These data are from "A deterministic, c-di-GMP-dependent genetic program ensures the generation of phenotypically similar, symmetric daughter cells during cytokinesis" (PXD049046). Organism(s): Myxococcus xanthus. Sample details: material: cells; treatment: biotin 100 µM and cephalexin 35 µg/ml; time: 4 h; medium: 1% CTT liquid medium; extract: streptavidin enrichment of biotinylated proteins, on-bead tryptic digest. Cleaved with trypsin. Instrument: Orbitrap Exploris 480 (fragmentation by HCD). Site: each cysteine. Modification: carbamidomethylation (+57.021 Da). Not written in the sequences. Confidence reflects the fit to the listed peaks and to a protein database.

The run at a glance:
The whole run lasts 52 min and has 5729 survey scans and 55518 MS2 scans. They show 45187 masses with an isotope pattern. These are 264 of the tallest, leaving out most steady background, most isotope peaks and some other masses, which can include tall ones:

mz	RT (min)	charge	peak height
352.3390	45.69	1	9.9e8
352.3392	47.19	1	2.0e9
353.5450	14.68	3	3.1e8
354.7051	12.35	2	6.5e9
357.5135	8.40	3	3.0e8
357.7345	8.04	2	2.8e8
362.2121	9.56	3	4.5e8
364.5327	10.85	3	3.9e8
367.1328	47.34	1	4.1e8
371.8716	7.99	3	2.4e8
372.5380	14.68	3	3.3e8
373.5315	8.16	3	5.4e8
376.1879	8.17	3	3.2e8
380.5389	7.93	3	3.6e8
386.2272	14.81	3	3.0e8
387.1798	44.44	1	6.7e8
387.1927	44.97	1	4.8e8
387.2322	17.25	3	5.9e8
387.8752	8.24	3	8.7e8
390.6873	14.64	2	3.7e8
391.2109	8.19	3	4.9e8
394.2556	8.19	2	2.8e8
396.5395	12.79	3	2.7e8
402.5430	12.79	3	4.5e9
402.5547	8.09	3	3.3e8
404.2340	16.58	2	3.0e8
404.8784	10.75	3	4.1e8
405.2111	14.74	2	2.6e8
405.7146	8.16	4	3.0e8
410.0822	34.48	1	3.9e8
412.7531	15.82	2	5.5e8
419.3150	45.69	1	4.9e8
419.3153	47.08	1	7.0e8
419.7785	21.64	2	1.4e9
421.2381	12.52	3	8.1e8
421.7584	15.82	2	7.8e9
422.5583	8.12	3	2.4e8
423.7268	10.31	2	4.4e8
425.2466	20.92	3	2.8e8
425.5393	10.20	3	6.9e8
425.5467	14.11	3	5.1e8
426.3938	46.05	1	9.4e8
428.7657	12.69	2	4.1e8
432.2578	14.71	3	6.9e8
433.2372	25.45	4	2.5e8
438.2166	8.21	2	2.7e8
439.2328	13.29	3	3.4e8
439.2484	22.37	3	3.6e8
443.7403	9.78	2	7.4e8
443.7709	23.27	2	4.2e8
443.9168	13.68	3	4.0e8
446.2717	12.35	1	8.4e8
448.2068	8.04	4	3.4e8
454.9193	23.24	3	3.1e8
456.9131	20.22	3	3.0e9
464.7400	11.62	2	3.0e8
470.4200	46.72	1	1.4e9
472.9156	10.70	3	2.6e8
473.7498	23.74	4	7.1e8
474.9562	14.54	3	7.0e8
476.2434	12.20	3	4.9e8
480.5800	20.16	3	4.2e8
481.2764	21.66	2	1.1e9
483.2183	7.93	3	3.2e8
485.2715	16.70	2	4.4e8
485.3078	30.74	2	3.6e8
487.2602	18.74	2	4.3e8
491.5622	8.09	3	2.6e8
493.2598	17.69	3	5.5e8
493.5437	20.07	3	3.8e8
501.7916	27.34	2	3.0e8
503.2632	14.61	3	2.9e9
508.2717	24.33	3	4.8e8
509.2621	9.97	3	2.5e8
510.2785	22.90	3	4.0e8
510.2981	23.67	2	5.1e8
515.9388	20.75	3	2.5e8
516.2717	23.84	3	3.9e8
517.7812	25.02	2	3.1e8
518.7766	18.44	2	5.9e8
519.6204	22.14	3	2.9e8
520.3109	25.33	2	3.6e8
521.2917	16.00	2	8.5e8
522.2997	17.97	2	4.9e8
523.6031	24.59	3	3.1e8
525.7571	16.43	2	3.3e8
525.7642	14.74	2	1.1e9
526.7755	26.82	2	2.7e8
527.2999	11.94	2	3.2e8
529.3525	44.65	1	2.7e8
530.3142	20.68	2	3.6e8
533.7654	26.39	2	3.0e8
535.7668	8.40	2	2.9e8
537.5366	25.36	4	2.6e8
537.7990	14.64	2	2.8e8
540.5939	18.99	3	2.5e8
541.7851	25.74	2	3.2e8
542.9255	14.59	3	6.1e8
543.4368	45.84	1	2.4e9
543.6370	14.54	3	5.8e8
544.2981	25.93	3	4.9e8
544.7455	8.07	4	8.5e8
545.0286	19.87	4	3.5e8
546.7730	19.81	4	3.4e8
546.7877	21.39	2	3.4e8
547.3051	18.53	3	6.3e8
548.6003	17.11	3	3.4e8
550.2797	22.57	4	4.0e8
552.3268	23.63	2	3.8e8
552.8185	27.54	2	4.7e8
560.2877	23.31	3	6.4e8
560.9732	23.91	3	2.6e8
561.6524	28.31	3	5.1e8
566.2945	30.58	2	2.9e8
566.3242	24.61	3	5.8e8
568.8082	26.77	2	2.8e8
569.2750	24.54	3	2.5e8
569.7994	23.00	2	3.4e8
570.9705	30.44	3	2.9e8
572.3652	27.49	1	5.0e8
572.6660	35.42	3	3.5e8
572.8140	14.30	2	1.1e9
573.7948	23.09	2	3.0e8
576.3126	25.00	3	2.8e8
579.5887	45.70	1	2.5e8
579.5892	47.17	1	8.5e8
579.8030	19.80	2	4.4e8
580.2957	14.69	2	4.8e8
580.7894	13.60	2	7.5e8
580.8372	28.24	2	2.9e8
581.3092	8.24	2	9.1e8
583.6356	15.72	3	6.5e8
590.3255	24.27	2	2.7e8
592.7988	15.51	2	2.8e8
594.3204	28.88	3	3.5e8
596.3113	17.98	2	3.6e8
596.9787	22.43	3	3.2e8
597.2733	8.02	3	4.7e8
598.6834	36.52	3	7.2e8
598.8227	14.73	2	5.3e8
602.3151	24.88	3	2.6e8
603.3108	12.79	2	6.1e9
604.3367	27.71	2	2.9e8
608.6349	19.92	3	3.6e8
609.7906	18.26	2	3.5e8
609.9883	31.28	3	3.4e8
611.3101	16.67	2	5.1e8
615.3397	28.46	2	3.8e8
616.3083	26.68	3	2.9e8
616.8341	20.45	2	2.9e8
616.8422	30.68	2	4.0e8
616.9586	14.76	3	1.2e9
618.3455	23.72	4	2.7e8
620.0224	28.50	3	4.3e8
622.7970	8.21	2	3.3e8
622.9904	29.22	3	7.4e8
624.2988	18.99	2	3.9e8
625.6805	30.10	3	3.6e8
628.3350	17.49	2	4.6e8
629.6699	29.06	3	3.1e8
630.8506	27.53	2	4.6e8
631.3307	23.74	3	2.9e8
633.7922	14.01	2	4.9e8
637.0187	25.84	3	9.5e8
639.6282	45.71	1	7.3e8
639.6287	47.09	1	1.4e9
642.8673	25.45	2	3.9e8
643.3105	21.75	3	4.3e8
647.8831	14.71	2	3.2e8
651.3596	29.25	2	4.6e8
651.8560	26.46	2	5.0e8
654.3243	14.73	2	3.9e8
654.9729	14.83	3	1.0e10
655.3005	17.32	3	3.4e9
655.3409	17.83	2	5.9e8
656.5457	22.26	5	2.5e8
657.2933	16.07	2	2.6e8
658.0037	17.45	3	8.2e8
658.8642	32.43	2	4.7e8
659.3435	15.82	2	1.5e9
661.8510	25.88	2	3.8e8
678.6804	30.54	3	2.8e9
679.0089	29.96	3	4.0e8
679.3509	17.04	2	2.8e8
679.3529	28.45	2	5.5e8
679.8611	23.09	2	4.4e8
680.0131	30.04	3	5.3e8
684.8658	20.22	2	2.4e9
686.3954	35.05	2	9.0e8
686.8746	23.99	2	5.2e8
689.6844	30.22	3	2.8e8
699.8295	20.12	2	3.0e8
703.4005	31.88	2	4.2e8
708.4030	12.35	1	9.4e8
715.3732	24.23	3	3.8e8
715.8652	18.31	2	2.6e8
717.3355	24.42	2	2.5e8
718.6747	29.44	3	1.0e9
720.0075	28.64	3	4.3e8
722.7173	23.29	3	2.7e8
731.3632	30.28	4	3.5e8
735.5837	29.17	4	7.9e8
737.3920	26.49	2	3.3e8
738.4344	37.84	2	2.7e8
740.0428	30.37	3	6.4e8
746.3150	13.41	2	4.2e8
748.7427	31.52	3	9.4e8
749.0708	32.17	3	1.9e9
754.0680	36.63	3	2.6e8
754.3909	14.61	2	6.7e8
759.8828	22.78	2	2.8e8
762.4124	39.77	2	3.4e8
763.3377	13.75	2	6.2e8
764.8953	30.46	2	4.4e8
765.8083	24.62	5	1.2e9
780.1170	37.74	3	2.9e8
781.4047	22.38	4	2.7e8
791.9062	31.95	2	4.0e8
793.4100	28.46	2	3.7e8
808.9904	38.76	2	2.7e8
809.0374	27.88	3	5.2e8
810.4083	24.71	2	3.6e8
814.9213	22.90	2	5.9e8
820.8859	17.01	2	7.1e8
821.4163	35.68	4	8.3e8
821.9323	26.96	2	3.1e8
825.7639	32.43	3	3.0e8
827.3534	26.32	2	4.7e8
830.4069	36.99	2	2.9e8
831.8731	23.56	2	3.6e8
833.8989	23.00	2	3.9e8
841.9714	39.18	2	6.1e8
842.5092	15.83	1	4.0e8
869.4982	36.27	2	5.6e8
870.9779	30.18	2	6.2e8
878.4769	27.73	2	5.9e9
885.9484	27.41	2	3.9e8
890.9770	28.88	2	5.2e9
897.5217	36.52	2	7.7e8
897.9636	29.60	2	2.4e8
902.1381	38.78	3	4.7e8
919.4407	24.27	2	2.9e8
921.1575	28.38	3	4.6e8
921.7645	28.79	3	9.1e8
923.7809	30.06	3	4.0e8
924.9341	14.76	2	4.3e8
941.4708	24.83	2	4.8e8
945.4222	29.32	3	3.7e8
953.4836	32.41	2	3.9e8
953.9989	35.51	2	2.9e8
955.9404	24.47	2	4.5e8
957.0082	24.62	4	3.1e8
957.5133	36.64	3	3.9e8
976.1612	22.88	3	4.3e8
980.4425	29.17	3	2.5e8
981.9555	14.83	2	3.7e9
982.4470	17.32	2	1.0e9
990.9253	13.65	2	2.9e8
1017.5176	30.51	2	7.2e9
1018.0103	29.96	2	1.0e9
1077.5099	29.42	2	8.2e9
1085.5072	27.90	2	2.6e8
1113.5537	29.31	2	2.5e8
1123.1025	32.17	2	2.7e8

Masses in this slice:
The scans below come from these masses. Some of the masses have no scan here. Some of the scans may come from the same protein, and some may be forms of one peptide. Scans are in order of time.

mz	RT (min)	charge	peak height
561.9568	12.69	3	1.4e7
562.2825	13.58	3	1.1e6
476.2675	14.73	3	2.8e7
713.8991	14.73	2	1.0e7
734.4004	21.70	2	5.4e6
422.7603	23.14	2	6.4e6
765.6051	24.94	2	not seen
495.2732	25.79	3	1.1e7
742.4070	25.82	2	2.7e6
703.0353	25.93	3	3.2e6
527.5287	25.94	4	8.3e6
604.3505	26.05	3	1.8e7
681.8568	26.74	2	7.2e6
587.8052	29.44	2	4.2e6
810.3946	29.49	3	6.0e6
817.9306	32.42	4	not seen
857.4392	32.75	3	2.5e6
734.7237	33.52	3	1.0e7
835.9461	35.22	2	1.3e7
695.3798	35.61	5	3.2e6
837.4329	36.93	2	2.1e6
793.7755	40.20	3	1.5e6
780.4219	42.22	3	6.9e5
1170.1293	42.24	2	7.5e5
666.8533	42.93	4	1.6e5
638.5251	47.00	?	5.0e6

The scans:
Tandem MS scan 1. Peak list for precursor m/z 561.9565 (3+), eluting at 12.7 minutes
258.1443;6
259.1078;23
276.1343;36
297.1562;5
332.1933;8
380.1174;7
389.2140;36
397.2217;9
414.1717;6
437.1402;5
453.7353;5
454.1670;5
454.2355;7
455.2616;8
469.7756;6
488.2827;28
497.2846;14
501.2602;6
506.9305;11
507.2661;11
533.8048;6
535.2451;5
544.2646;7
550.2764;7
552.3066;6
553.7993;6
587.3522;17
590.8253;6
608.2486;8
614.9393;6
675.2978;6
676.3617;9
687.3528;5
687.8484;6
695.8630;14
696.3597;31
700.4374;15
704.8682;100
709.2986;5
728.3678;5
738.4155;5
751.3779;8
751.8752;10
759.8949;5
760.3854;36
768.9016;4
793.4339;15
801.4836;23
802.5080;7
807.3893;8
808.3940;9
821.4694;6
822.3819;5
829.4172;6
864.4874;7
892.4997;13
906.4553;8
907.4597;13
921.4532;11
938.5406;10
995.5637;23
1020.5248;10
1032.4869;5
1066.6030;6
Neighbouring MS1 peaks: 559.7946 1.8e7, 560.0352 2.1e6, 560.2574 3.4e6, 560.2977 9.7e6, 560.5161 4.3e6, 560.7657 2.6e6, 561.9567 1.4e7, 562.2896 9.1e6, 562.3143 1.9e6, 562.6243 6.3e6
Match: FQGGNNAGHTLVVGGQK (firm)
Assigned peaks:
y3	332.1933
y4	389.2140
y5	488.2827
y6	587.3522
y7	700.4374
y8	801.4836
y9	938.5406
y9++	469.7756
y10	995.5637
y11	1066.6030
y11++	533.8048
y12++	590.8253
y14++	676.3617
y15++	704.8682
y16++	768.9016
b2	276.1343
y2-NH3	258.1443
y15-H2O++	695.8630
y15-NH3++	696.3597
y16-H2O++	759.8949
b2-NH3	259.1078

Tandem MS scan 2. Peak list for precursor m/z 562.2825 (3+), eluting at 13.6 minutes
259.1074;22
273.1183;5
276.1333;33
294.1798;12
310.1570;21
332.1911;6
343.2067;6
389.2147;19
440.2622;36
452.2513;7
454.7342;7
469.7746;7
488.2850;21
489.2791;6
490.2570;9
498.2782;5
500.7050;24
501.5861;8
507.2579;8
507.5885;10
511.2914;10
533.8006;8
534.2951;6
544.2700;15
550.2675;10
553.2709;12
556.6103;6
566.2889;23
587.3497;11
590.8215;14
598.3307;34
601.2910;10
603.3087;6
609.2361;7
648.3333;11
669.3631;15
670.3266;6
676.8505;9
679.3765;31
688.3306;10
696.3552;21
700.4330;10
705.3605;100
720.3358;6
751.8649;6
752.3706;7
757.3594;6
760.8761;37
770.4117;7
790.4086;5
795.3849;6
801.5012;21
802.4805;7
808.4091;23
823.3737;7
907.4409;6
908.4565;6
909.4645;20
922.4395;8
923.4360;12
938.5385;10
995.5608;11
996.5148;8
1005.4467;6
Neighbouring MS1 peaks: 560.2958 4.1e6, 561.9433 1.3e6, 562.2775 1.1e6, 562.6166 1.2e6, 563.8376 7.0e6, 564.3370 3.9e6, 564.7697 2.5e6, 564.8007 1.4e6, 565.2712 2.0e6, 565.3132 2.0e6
Compared with scan 1, the neutral mass is about 0.98 Da heavier. Shared peaks include that scan's y5, y6, y7, y9, y9++, y10, y11++ and y12++. Moved by the same mass, divided by the ion's charge: scan 1's y14++ to 676.8505, y15++ to 705.3605.
Match: FQGGN(deam)NAGHTLVVGGQK (good); alternatively FQGGNN(deam)AGHTLVVGGQK (speculative)
The fragments leave the site open.
Assigned peaks (top candidate):
y3	332.1911
y4	389.2147
y5	488.2850
y6	587.3497
y6++	294.1798
y7	700.4330
y9	938.5385
y9++	469.7746
y10	995.5608
y10++	498.2782
y11++	533.8006
y12++	590.8215
y13++	648.3333
y14++	676.8505
y15++	705.3605
b2	276.1333
y10-H2O++	489.2791
y15-H2O++	696.3552
b2-NH3	259.1074
b16-H2O++	760.8761
parent-NH3+++	556.6103

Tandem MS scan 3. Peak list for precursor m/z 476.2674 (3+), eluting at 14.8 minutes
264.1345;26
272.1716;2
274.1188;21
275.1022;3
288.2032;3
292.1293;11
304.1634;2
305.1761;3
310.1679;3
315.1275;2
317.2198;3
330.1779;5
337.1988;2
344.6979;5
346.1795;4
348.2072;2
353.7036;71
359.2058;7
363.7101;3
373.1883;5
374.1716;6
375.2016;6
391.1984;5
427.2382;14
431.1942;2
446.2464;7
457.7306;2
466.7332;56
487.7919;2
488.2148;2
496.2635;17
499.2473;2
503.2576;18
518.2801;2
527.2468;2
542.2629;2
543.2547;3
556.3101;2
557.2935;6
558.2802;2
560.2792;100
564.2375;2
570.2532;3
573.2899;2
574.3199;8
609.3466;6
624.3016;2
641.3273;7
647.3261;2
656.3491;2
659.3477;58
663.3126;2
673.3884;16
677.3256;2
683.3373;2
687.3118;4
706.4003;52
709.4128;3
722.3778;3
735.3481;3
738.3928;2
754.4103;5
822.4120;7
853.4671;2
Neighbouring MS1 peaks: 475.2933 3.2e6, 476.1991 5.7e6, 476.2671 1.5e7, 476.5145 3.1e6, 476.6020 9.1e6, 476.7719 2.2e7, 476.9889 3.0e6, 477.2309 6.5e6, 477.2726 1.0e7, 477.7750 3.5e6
Match: VKPDGSGIVQEGLK (good)
Assigned peaks:
y3	317.2198
y5	574.3199
y6	673.3884
y6++	337.1988
b7	641.3273
b8	754.4103
b9	853.4671
b9++	427.2382
y5-H2O	556.3101
y5-NH3	557.2935
b7-NH3	624.3016
Apparently also in the isolation window: VFPLHSPR [z=2] - y2 272.1716, y3 359.2058, y4 496.2635, y5 609.3466, y6 706.4003

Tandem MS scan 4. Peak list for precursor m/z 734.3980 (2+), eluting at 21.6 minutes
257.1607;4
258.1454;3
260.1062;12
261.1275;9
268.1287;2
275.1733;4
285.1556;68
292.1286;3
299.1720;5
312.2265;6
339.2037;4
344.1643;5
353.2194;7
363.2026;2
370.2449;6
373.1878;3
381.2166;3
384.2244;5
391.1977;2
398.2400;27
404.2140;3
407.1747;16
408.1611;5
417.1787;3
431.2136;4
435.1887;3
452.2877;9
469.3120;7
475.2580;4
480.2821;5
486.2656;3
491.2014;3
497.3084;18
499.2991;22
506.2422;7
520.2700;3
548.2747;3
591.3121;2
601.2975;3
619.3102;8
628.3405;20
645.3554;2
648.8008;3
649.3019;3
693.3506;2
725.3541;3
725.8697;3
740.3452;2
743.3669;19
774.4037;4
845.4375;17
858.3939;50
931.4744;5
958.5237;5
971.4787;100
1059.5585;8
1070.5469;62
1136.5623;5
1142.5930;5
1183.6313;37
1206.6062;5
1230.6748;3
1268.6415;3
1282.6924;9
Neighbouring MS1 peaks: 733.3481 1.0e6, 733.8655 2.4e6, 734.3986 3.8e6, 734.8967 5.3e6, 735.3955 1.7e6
Match: GQVLVIDDEPAVGR (good)
Assigned peaks:
y5	499.2991
y6	628.3405
y7	743.3669
y8	858.3939
y9	971.4787
y10	1070.5469
y11	1183.6313
y12	1282.6924
b3	285.1556
b4	398.2400
b5	497.3084
y7-H2O	725.3541
b3-NH3	268.1287
b4-NH3	381.2166
b5-NH3	480.2821
a3	257.1607
a4	370.2449
a5	469.3120
internal-VLV	312.2265

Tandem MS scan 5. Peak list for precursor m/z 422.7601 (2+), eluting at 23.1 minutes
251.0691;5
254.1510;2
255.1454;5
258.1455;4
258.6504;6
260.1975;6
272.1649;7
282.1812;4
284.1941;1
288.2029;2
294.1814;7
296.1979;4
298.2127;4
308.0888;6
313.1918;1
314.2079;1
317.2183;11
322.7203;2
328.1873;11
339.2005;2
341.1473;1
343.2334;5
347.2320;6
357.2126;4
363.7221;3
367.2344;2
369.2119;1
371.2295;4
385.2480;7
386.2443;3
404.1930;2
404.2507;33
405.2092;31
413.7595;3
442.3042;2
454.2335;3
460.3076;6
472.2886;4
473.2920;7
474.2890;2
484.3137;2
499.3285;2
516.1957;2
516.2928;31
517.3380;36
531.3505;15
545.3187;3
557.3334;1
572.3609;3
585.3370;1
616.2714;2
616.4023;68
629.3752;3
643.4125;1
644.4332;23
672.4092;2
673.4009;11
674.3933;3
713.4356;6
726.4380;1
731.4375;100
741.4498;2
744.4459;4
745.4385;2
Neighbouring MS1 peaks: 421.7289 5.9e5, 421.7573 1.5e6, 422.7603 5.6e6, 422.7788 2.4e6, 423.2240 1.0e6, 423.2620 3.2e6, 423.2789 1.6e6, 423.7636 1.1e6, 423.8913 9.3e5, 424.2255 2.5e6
Match: LDVLSGLK (firm)
Assigned peaks:
y2	260.1975
y3	317.2183
y4	404.2507
y5	517.3380
y6	616.4023
y7	731.4375
b3	328.1873
y4-H2O	386.2443
y5-H2O	499.3285
y7-H2O++	357.2126
parent-H2O++	413.7595
internal-LSG	258.1455
internal-LSGL	371.2295

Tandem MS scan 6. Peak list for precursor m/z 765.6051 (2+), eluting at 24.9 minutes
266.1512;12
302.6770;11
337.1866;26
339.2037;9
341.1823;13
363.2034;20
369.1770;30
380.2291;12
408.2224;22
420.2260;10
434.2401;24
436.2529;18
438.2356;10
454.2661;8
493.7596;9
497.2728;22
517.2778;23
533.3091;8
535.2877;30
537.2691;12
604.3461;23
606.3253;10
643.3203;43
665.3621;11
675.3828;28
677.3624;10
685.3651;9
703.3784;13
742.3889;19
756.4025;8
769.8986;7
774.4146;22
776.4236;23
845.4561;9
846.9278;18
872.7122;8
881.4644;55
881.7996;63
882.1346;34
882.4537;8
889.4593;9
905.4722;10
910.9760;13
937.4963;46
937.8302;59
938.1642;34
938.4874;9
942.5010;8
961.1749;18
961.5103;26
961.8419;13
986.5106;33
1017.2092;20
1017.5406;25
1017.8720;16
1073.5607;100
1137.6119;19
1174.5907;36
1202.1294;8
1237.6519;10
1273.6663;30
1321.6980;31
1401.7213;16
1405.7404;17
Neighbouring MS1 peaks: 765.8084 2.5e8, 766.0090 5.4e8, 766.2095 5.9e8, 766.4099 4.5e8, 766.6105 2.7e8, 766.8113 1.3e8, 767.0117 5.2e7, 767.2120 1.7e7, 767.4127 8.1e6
Match: unidentified
Part of the spectrum fits: VAAPPPAATPAAPAPAAEKPVEKPGHQVTSPFVGTFYR [z=5] - b4 339.2037, b5 436.2529, b6 533.3091, b7 604.3461, y5 643.3203, b8 675.3828, y6 742.3889, y7 889.4593, y8 986.5106, y10 1174.5907, y12 1401.7213

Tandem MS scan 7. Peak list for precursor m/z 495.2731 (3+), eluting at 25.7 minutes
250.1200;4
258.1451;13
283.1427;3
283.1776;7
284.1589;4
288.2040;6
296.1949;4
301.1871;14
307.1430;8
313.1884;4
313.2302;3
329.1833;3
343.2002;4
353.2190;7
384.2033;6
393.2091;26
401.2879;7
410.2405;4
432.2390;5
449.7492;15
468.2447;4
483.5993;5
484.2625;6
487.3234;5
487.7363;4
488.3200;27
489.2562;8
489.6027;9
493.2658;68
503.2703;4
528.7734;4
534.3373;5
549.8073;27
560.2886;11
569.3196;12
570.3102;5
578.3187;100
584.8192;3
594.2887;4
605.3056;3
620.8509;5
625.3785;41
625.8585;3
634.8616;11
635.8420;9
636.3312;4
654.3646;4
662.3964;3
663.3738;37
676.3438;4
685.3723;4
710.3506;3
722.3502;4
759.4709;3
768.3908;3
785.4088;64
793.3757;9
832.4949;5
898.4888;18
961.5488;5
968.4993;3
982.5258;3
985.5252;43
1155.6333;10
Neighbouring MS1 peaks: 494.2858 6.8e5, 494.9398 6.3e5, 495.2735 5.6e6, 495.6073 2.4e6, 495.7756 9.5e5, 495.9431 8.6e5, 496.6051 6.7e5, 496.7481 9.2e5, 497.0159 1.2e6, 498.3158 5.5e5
Match: GTGLGLSICHSLIR (firm)
Assigned peaks:
y2	288.2040
y3	401.2879
y4	488.3200
y5	625.3785
y5++	313.1884
y6	785.4088
y6++	393.2091
y7	898.4888
y7++	449.7492
y8	985.5252
y8++	493.2658
y9++	549.8073
y10	1155.6333
y10++	578.3187
y11++	634.8616
y12++	663.3738
b4	329.1833
y6-NH3	768.3908
y6-H2O++	384.2033
y8-NH3	968.4993
y8-H2O++	484.2625
y10-H2O++	569.3196
y11-H2O++	625.8585
y12-H2O++	654.3646
a4	301.1871
parent-NH3+++	489.6027
internal-GLS	258.1451

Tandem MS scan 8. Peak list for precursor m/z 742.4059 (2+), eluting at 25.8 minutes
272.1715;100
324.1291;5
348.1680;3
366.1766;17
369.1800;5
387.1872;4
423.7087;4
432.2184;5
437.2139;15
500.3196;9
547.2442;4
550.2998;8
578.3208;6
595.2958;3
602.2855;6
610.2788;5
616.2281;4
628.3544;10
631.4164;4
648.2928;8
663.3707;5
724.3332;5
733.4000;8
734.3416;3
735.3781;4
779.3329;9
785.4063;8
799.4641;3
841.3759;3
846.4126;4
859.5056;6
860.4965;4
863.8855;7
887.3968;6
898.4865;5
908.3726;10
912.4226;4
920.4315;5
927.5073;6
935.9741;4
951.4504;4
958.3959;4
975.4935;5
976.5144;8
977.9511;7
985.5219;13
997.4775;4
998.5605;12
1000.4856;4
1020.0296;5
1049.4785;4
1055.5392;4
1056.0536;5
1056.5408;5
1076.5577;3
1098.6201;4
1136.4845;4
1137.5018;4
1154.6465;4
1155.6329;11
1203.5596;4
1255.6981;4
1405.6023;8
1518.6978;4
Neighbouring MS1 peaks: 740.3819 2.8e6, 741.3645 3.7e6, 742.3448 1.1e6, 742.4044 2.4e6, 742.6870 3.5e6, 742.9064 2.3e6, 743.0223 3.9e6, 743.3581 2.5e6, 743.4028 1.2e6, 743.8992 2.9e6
The same neutral mass as scan 7, at another charge and at about the same time. Recurring here: scan 7's y6, y7, y8, y10, y10++ and y12++.
Match: GTGLGLSICHSLIR (good)
Assigned peaks:
y6	785.4063
y7	898.4865
y8	985.5219
y9	1098.6201
y10	1155.6329
y10++	578.3208
y12++	663.3707
parent-H2O++	733.4000
Apparently also in the isolation window: DLHALGQFDGTALYEHADPR [z=3] - y2 272.1715, b3 366.1766, b4 437.2139, b5 550.2998, y5 595.2958, y6 724.3332, b7 735.3781, y7 887.3968, b9 997.4775, y8 1000.4856

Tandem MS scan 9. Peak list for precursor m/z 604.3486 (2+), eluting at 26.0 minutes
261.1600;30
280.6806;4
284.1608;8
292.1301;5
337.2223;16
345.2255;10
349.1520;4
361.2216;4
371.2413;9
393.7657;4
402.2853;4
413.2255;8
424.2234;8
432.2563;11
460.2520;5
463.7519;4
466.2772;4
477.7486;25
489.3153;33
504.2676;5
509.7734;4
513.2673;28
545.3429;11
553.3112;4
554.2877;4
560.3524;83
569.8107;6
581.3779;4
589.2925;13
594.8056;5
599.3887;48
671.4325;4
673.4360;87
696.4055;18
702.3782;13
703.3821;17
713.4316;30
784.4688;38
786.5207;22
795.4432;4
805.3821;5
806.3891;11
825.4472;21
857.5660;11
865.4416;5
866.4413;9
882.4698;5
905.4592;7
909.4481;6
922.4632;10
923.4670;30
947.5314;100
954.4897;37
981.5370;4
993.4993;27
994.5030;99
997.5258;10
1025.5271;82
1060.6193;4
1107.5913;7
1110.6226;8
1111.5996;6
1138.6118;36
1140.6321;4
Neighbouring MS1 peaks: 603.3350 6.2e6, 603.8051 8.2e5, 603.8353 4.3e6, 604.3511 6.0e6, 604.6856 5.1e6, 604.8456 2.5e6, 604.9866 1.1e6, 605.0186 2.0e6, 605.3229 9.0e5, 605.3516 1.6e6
Match: FIYANPTLLR (good)
Assigned peaks:
y5	599.3887
y6	713.4316
y7	784.4688
y8	947.5314
y9	1060.6193
b2	261.1600
b3	424.2234
y5-H2O	581.3779
y6-NH3	696.4055
internal-YAN	349.1520
Apparently also in the isolation window: TLRPLDEEAILASVRK [z=3] - b3 371.2413, y3 402.2853, y4 489.3153, y5 560.3524, y6 673.4360, y7 786.5207, b7 825.4472, b8 954.4897, b9 1025.5271, b10 1138.6118

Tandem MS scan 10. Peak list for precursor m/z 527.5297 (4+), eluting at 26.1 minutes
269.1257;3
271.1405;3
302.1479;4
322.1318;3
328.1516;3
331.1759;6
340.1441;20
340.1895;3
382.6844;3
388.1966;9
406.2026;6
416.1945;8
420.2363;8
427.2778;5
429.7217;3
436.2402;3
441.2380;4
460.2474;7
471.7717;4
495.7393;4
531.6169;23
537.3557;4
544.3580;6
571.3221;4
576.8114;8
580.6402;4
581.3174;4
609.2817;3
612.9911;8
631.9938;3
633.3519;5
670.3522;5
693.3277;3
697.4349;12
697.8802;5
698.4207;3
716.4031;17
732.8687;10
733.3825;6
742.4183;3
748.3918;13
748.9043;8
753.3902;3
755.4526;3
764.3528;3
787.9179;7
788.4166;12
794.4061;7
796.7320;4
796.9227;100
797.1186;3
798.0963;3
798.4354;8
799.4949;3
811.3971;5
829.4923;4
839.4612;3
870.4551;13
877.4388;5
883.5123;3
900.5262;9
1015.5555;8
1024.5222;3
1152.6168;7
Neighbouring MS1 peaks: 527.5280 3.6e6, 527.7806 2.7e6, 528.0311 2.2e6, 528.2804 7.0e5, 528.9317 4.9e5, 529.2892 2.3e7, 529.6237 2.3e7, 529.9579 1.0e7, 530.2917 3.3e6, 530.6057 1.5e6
Match: VGGGPFPTELHDAIGDQLRK (firm)
Assigned peaks:
y4	544.3580
y6	716.4031
y7	829.4923
y8	900.5262
y9	1015.5555
y10	1152.6168
y10++	576.8114
y11++	633.3519
y12++	697.8802
y13++	748.3918
y14++	796.9227
y14+++	531.6169
y15++	870.4551
y15+++	580.6402
y16+++	612.9911
y17+++	631.9938
b4	271.1405
y8-NH3	883.5123
y14-H2O++	787.9179
y14-NH3++	788.4166
internal-GGGP	269.1257
internal-GPF	302.1479
internal-PTE	328.1516
internal-PTEL	441.2380

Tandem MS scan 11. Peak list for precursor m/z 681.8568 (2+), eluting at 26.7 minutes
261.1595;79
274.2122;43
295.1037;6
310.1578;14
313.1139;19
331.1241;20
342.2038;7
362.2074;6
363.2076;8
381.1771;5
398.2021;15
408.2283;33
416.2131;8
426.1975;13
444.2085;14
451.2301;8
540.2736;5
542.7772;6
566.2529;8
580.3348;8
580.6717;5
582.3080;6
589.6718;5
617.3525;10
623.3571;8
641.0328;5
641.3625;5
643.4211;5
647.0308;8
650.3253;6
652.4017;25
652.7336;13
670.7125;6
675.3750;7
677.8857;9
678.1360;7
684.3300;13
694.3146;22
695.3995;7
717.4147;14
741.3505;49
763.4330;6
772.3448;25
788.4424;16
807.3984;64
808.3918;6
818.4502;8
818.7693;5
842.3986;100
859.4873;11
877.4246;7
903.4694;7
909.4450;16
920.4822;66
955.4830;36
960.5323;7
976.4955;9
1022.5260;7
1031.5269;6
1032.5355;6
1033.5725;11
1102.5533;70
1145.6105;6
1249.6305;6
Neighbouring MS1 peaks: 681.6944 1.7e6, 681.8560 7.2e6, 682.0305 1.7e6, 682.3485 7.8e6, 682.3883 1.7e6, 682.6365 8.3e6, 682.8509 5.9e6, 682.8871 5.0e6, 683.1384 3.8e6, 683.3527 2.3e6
Match: FIFITGGSYTTR (firm)
Assigned peaks:
y4	540.2736
y6	684.3300
y7	741.3505
y8	842.3986
y9	955.4830
y10	1102.5533
b2	261.1595
b3	408.2283
y10-H2O++	542.7772
internal-FIT	362.2074

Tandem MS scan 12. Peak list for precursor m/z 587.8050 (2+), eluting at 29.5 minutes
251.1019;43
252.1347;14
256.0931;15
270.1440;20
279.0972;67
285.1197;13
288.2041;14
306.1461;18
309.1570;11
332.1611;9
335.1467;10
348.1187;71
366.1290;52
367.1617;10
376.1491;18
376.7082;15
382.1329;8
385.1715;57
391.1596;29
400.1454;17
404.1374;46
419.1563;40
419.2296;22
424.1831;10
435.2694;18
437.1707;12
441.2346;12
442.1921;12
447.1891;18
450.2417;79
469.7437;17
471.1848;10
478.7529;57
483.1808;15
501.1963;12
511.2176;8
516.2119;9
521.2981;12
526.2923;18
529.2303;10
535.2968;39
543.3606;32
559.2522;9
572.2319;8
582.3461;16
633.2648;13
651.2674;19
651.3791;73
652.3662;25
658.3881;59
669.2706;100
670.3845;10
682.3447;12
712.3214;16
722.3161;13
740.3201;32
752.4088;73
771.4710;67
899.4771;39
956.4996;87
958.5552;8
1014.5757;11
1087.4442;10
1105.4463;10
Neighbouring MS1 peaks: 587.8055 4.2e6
Match: CGWLDGVVLR (good)
Assigned peaks:
y2	288.2041
y5	543.3606
y6	658.3881
y7	771.4710
y9	1014.5757
b3	404.1374

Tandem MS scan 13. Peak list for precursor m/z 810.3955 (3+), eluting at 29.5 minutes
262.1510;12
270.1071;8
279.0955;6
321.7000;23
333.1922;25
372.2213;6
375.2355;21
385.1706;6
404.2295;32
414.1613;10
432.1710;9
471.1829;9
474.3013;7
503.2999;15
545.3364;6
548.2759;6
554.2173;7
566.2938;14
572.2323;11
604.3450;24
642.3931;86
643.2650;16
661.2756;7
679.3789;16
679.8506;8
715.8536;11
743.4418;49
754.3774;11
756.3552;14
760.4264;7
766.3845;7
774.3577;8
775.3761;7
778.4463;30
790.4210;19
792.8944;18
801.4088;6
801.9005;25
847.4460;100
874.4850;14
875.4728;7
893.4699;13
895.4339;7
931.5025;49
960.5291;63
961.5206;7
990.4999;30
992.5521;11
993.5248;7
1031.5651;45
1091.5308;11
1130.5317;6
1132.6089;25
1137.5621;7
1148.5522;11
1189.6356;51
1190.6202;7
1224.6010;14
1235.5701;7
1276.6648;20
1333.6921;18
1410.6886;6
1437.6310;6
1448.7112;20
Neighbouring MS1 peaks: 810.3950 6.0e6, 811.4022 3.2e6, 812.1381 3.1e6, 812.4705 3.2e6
Match: AGPPGSVLVDVSDSGCGMTPAVLSR (firm)
Assigned peaks:
y2	262.1510
y3	375.2355
y4	474.3013
y5	545.3364
y6	642.3931
y6++	321.7000
y7	743.4418
y7++	372.2213
y8	874.4850
y9	931.5025
y10	1091.5308
y11	1148.5522
y12	1235.5701
y14	1437.6310
b7	566.2938
b8	679.3789
b9	778.4463
b10	893.4699
b11	992.5521
y11-H2O	1130.5317
b7-H2O	548.2759
b9-H2O	760.4264
b10-H2O	875.4728

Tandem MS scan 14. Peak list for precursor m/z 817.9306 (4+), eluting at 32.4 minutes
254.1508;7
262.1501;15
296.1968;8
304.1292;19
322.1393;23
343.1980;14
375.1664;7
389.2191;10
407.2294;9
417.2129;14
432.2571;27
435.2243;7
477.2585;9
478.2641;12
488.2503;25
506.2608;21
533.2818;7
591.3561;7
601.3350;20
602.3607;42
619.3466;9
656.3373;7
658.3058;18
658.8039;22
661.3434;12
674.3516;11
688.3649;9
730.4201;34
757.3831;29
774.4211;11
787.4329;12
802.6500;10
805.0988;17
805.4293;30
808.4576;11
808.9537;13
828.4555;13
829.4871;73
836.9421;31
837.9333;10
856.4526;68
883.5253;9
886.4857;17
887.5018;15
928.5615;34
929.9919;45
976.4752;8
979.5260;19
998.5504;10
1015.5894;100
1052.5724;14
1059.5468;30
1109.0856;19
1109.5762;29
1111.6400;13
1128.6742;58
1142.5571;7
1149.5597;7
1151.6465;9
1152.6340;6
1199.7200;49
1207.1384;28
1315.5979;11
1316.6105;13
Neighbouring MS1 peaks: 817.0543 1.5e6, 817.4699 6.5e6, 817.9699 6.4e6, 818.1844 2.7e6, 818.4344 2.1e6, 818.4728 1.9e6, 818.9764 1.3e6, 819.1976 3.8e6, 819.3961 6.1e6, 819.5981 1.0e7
Match: RVEEVSGVPVVCVSVGADRGETVLLQNPFR (good)
Assigned peaks:
y4	533.2818
y5	661.3434
y6	774.4211
y7	887.5018
y15++	836.9421
y16++	886.4857
y17++	929.9919
y18++	979.5260
y19++	1059.5468
y20++	1109.0856
y22++	1207.1384
y22+++	805.0988
b7	757.3831
b8	856.4526
b9++	477.2585
b10	1052.5724
b11	1151.6465
b12++	656.3373
a8	828.4555
internal-GVP	254.1508
internal-VPV	296.1968
internal-VSGV	343.1980
y22+++ isotope	805.4293
Apparently also in the isolation window: YGTIALSVVQGIGISR [z=2] - y2 262.1501, b3 322.1393, y4 432.2571, b4 435.2243, b5 506.2608, y6 602.3607, b6 619.3466, y7 730.4201, y8 829.4871, y9 928.5615, y10 1015.5894, y11 1128.6742

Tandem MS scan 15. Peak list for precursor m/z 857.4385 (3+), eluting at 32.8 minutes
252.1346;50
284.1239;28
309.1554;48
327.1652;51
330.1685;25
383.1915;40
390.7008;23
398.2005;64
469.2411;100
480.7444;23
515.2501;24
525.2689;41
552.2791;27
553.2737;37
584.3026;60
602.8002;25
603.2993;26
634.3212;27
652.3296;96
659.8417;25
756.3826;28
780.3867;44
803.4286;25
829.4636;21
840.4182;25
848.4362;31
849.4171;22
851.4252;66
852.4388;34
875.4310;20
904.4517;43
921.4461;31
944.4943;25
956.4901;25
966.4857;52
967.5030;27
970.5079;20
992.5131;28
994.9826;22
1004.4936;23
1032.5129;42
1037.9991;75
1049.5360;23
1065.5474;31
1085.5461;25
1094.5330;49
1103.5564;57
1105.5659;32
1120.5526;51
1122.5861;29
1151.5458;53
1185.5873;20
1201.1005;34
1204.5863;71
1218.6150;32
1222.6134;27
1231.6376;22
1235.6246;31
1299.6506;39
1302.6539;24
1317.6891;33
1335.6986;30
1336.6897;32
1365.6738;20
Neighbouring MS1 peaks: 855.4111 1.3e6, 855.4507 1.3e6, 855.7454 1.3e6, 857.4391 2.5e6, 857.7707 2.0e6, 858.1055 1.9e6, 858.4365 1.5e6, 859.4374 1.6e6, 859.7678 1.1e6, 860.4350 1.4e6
Match: SELGQGTTFTVTLPTAPDAVPTQAAP (good)
Assigned peaks:
y6	584.3026
y10	966.4857
y13	1235.6246
b3	330.1685
b5	515.2501
b9	921.4461
b12	1222.6134
b13	1335.6986
y5-H2O	469.2411
y12-H2O	1120.5526
y13-NH3	1218.6150
b10-H2O	1004.4936
b11-H2O	1103.5564
b12-H2O	1204.5863
b13-H2O	1317.6891
parent-H2O+++	851.4252
internal-APD	284.1239

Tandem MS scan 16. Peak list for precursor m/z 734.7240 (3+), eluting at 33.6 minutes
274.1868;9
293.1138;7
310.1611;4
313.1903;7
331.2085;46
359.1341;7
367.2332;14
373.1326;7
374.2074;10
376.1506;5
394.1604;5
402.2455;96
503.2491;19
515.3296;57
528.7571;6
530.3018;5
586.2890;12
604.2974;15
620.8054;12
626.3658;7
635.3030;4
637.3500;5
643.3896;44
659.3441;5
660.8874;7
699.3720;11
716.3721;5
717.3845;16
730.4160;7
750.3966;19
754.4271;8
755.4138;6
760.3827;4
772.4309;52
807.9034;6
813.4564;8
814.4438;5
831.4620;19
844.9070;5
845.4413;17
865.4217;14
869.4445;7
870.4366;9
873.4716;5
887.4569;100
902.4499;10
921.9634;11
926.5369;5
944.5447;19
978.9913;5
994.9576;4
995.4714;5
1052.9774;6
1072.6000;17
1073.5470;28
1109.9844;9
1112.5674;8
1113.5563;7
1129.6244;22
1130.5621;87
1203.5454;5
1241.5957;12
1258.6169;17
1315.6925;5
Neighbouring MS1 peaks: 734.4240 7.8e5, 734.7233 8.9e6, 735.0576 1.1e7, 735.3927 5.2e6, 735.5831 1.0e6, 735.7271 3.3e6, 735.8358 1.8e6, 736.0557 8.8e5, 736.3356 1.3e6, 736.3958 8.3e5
Match: VKPIYETLQGWDEQIAGVR (firm)
Assigned peaks:
y2	274.1868
y3	331.2085
y4	402.2455
y5	515.3296
y6	643.3896
y7	772.4309
y8	887.4569
y10	1130.5621
y11	1258.6169
b6	730.4160
b7	831.4620
b8	944.5447
b9	1072.6000
b10	1129.6244
b11	1315.6925
y6-NH3	626.3658
y7-H2O	754.4271
y8-H2O	869.4445
y8-NH3	870.4366
y9-NH3++	528.7571
y11-NH3	1241.5957
y11-H2O++	620.8054
y17-H2O++	978.9913
b7-H2O	813.4564
b8-H2O	926.5369
internal-YE	293.1138
internal-GWD	359.1341
internal-DEQ	373.1326
internal-PIY	374.2074
internal-YET-H2O	376.1506
internal-YET	394.1604
internal-PIYE	503.2491
internal-PIYET	604.2974
internal-PIYETL	717.3845

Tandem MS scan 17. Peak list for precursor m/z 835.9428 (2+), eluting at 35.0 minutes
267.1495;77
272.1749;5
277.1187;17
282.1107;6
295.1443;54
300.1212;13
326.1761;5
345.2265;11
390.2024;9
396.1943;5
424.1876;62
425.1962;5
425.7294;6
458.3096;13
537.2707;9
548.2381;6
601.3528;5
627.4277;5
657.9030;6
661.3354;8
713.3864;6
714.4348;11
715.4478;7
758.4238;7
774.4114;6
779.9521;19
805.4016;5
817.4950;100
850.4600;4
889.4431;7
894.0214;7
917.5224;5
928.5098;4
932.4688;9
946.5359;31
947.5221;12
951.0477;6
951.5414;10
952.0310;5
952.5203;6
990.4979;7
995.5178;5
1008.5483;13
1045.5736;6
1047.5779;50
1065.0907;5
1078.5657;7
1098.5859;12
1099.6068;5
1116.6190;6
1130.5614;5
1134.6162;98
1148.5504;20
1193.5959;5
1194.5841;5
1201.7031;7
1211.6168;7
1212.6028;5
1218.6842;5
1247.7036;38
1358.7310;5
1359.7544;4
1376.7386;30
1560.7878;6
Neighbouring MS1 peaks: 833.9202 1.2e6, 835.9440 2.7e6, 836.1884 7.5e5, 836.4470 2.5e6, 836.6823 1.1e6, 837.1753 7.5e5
Match: FFELSTEPYVILGR (firm)
Assigned peaks:
y3	345.2265
y4	458.3096
y7	817.4950
y8	946.5359
y9	1047.5779
y10	1134.6162
y11	1247.7036
y12	1376.7386
b2	295.1443
b3	424.1876
b4	537.2707
y12-H2O	1358.7310
a2	267.1495
a3	396.1943
internal-FE	277.1187
internal-FEL	390.2024

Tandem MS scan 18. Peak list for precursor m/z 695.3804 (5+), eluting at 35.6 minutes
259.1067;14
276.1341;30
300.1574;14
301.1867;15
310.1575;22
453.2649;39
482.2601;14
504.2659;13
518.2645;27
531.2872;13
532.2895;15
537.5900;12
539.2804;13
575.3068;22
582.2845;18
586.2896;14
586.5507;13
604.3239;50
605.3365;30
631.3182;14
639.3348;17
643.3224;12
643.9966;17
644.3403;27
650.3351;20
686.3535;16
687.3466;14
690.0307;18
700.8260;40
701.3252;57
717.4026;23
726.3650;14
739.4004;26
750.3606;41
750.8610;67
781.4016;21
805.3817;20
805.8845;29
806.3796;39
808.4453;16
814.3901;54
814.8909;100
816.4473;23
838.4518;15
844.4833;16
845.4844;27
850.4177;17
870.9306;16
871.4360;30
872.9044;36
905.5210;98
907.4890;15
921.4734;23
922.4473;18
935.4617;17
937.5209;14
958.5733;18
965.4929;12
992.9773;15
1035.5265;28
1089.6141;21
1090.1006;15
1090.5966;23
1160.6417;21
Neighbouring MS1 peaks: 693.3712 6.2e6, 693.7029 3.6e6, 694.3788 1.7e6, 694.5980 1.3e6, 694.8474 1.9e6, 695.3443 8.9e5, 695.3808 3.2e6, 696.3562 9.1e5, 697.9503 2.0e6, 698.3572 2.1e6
Match: unknown

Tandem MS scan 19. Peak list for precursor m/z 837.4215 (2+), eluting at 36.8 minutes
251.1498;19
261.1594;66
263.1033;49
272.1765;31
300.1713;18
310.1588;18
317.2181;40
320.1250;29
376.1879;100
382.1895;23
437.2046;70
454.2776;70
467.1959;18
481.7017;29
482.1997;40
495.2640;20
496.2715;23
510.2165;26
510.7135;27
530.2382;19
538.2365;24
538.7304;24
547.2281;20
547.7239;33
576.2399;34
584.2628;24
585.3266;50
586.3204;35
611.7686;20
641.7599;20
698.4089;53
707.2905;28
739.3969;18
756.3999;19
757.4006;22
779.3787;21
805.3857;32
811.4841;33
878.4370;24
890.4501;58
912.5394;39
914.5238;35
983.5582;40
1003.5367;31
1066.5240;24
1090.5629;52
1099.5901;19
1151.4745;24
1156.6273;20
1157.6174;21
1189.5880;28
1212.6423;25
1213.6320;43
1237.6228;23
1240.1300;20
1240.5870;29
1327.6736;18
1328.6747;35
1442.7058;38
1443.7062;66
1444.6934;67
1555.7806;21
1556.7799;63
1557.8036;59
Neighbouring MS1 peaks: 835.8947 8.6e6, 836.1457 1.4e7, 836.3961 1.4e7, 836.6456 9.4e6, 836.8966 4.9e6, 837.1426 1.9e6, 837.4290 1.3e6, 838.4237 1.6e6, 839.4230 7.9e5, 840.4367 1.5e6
Match: (pyro)-QPLDFSINMAASQLR (good)
Assigned peaks:
y8	890.4501
y9	1003.5367
y10	1090.5629
y11	1237.6228
b4	437.2046
b5	584.2628
b12-H2O	1240.5870
Apparently also in the isolation window: IFDFGPAGSDHEGPNMILDDGGDATLLMHLGK [z=4] - b2 261.1594, y3 317.2181, b3 376.1879, y4 454.2776, b8 805.3857, y7 811.4841, y12 1212.6423, y15 1555.7806

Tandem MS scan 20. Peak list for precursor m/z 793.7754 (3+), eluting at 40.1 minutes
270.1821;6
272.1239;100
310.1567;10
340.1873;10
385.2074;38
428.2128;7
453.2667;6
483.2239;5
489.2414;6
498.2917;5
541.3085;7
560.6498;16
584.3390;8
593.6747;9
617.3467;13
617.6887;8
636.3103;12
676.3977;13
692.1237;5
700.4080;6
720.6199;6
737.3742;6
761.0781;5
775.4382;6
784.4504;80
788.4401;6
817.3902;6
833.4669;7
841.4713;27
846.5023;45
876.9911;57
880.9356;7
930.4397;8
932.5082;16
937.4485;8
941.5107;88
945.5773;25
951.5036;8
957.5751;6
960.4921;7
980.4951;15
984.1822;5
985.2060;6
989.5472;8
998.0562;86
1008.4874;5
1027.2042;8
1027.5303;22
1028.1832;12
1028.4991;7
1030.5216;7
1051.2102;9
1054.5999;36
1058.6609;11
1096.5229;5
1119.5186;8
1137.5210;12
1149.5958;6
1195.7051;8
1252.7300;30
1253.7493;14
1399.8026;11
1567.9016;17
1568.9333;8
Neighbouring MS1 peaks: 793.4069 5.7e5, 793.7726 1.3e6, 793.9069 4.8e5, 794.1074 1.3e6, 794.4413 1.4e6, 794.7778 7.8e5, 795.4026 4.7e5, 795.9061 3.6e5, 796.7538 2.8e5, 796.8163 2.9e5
Match: DGVLLEANPAFGHLVGLSLTSLR (firm)
Assigned peaks:
y6	676.3977
y8	846.5023
y9	945.5773
y10	1058.6609
y11	1195.7051
y12	1252.7300
y13	1399.8026
y13++	700.4080
y15	1567.9016
y15++	784.4504
y16++	841.4713
y17++	876.9911
y18++	941.5107
y19++	998.0562
y20++	1054.5999
b3	272.1239
b4	385.2074
b5	498.2917
b10	980.4951
y15-H2O++	775.4382
y18-H2O++	932.5082
y19-NH3++	989.5472
internal-GVL	270.1821
internal-LEAN	428.2128

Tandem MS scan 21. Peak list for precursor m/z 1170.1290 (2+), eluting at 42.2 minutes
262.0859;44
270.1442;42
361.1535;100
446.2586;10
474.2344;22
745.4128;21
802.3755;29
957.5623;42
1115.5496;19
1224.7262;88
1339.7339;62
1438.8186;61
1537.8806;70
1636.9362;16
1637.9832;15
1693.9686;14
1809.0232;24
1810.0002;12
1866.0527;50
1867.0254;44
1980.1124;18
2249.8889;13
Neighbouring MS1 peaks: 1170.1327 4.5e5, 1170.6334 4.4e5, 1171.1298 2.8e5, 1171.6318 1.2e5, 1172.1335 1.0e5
Match: TCVIGN(deam)GVVVDPAVLVGEIDALK (good)
Assigned peaks:
y4	446.2586
y7	745.4128
y9	957.5623
y12	1224.7262
y13	1339.7339
y14	1438.8186
y15	1537.8806
y16	1636.9362
y17	1693.9686
y18	1809.0232
y19	1866.0527
b2	262.0859
b3	361.1535
b4	474.2344
b8	802.3755
b11	1115.5496

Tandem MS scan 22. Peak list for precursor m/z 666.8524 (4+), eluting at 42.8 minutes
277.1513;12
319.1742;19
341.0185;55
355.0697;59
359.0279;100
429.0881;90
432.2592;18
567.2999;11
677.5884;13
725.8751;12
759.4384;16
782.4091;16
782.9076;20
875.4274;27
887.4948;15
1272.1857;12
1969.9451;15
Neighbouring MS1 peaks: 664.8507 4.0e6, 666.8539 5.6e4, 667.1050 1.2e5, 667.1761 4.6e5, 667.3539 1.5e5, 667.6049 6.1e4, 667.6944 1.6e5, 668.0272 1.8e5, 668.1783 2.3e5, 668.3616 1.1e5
Match: GFLKDDAQLLISDNAHVIFPWHK (tentative)
Assigned peaks:
y4	567.2999
y12++	725.8751
y13++	782.4091
b8	875.4274
y13++ isotope	782.9076

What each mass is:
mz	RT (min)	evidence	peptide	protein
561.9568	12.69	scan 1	FQGGNNAGHTLVVGGQK	purA
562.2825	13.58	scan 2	FQGGN(deam)NAGHTLVVGGQK (site uncertain)	purA
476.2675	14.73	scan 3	VKPDGSGIVQEGLK	etfB
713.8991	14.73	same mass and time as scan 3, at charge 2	VKPDGSGIVQEGLK	etfB
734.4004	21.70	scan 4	GQVLVIDDEPAVGR	histidine kinase (Q1DG45)
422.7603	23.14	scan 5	LDVLSGLK	purA
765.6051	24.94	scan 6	unassigned	-
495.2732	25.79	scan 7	GTGLGLSICHSLIR	histidine kinase (Q1DG45)
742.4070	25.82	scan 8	GTGLGLSICHSLIR	histidine kinase (Q1DG45)
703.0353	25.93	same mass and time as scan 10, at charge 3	VGGGPFPTELHDAIGDQLRK	purA
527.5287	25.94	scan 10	VGGGPFPTELHDAIGDQLRK	purA
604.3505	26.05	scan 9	FIYANPTLLR	histidine kinase (Q1DG45)
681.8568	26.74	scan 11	FIFITGGSYTTR	histidine kinase (Q1DG45)
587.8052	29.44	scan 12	CGWLDGVVLR	purA
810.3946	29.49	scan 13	AGPPGSVLVDVSDSGCGMTPAVLSR	histidine kinase (Q1DG45)
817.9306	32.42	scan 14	RVEEVSGVPVVCVSVGADRGETVLLQNPFR	purA
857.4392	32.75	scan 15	SELGQGTTFTVTLPTAPDAVPTQAAP	histidine kinase (Q1DG45)
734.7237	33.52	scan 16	VKPIYETLQGWDEQIAGVR	purA
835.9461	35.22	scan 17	FFELSTEPYVILGR	histidine kinase (Q1DG45)
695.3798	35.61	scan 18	unassigned	-
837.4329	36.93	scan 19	(pyro)-QPLDFSINMAASQLR	histidine kinase (Q1DG45)
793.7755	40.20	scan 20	DGVLLEANPAFGHLVGLSLTSLR	histidine kinase (Q1DG45)
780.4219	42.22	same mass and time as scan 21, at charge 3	TCVIGN(deam)GVVVDPAVLVGEIDALK	purA
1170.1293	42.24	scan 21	TCVIGN(deam)GVVVDPAVLVGEIDALK	purA
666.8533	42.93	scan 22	GFLKDDAQLLISDNAHVIFPWHK (uncertain)	purA, if the peptide is right
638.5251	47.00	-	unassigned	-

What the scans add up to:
- Scans 1, 2, 5, 10, 12, 14, 16 and 21: 7 peptides of Adenylosuccinate synthetase (purA, Q1D936). These scans cover residues 33-49, 65-87, 279-298, 313-322, 338-345, 373-391 and 406-435 of its 436 residues. Scan 22 may belong here too.
- Scans 4, 7, 8, 9, 11, 13, 15, 17, 19 and 20: 9 peptides of histidine kinase (MXAN_0095, Q1DG45). These scans cover residues 20-56, 277-286, 480-494, 547-571, 585-598, 608-633, 644-657 and 720-731 of its 768 residues.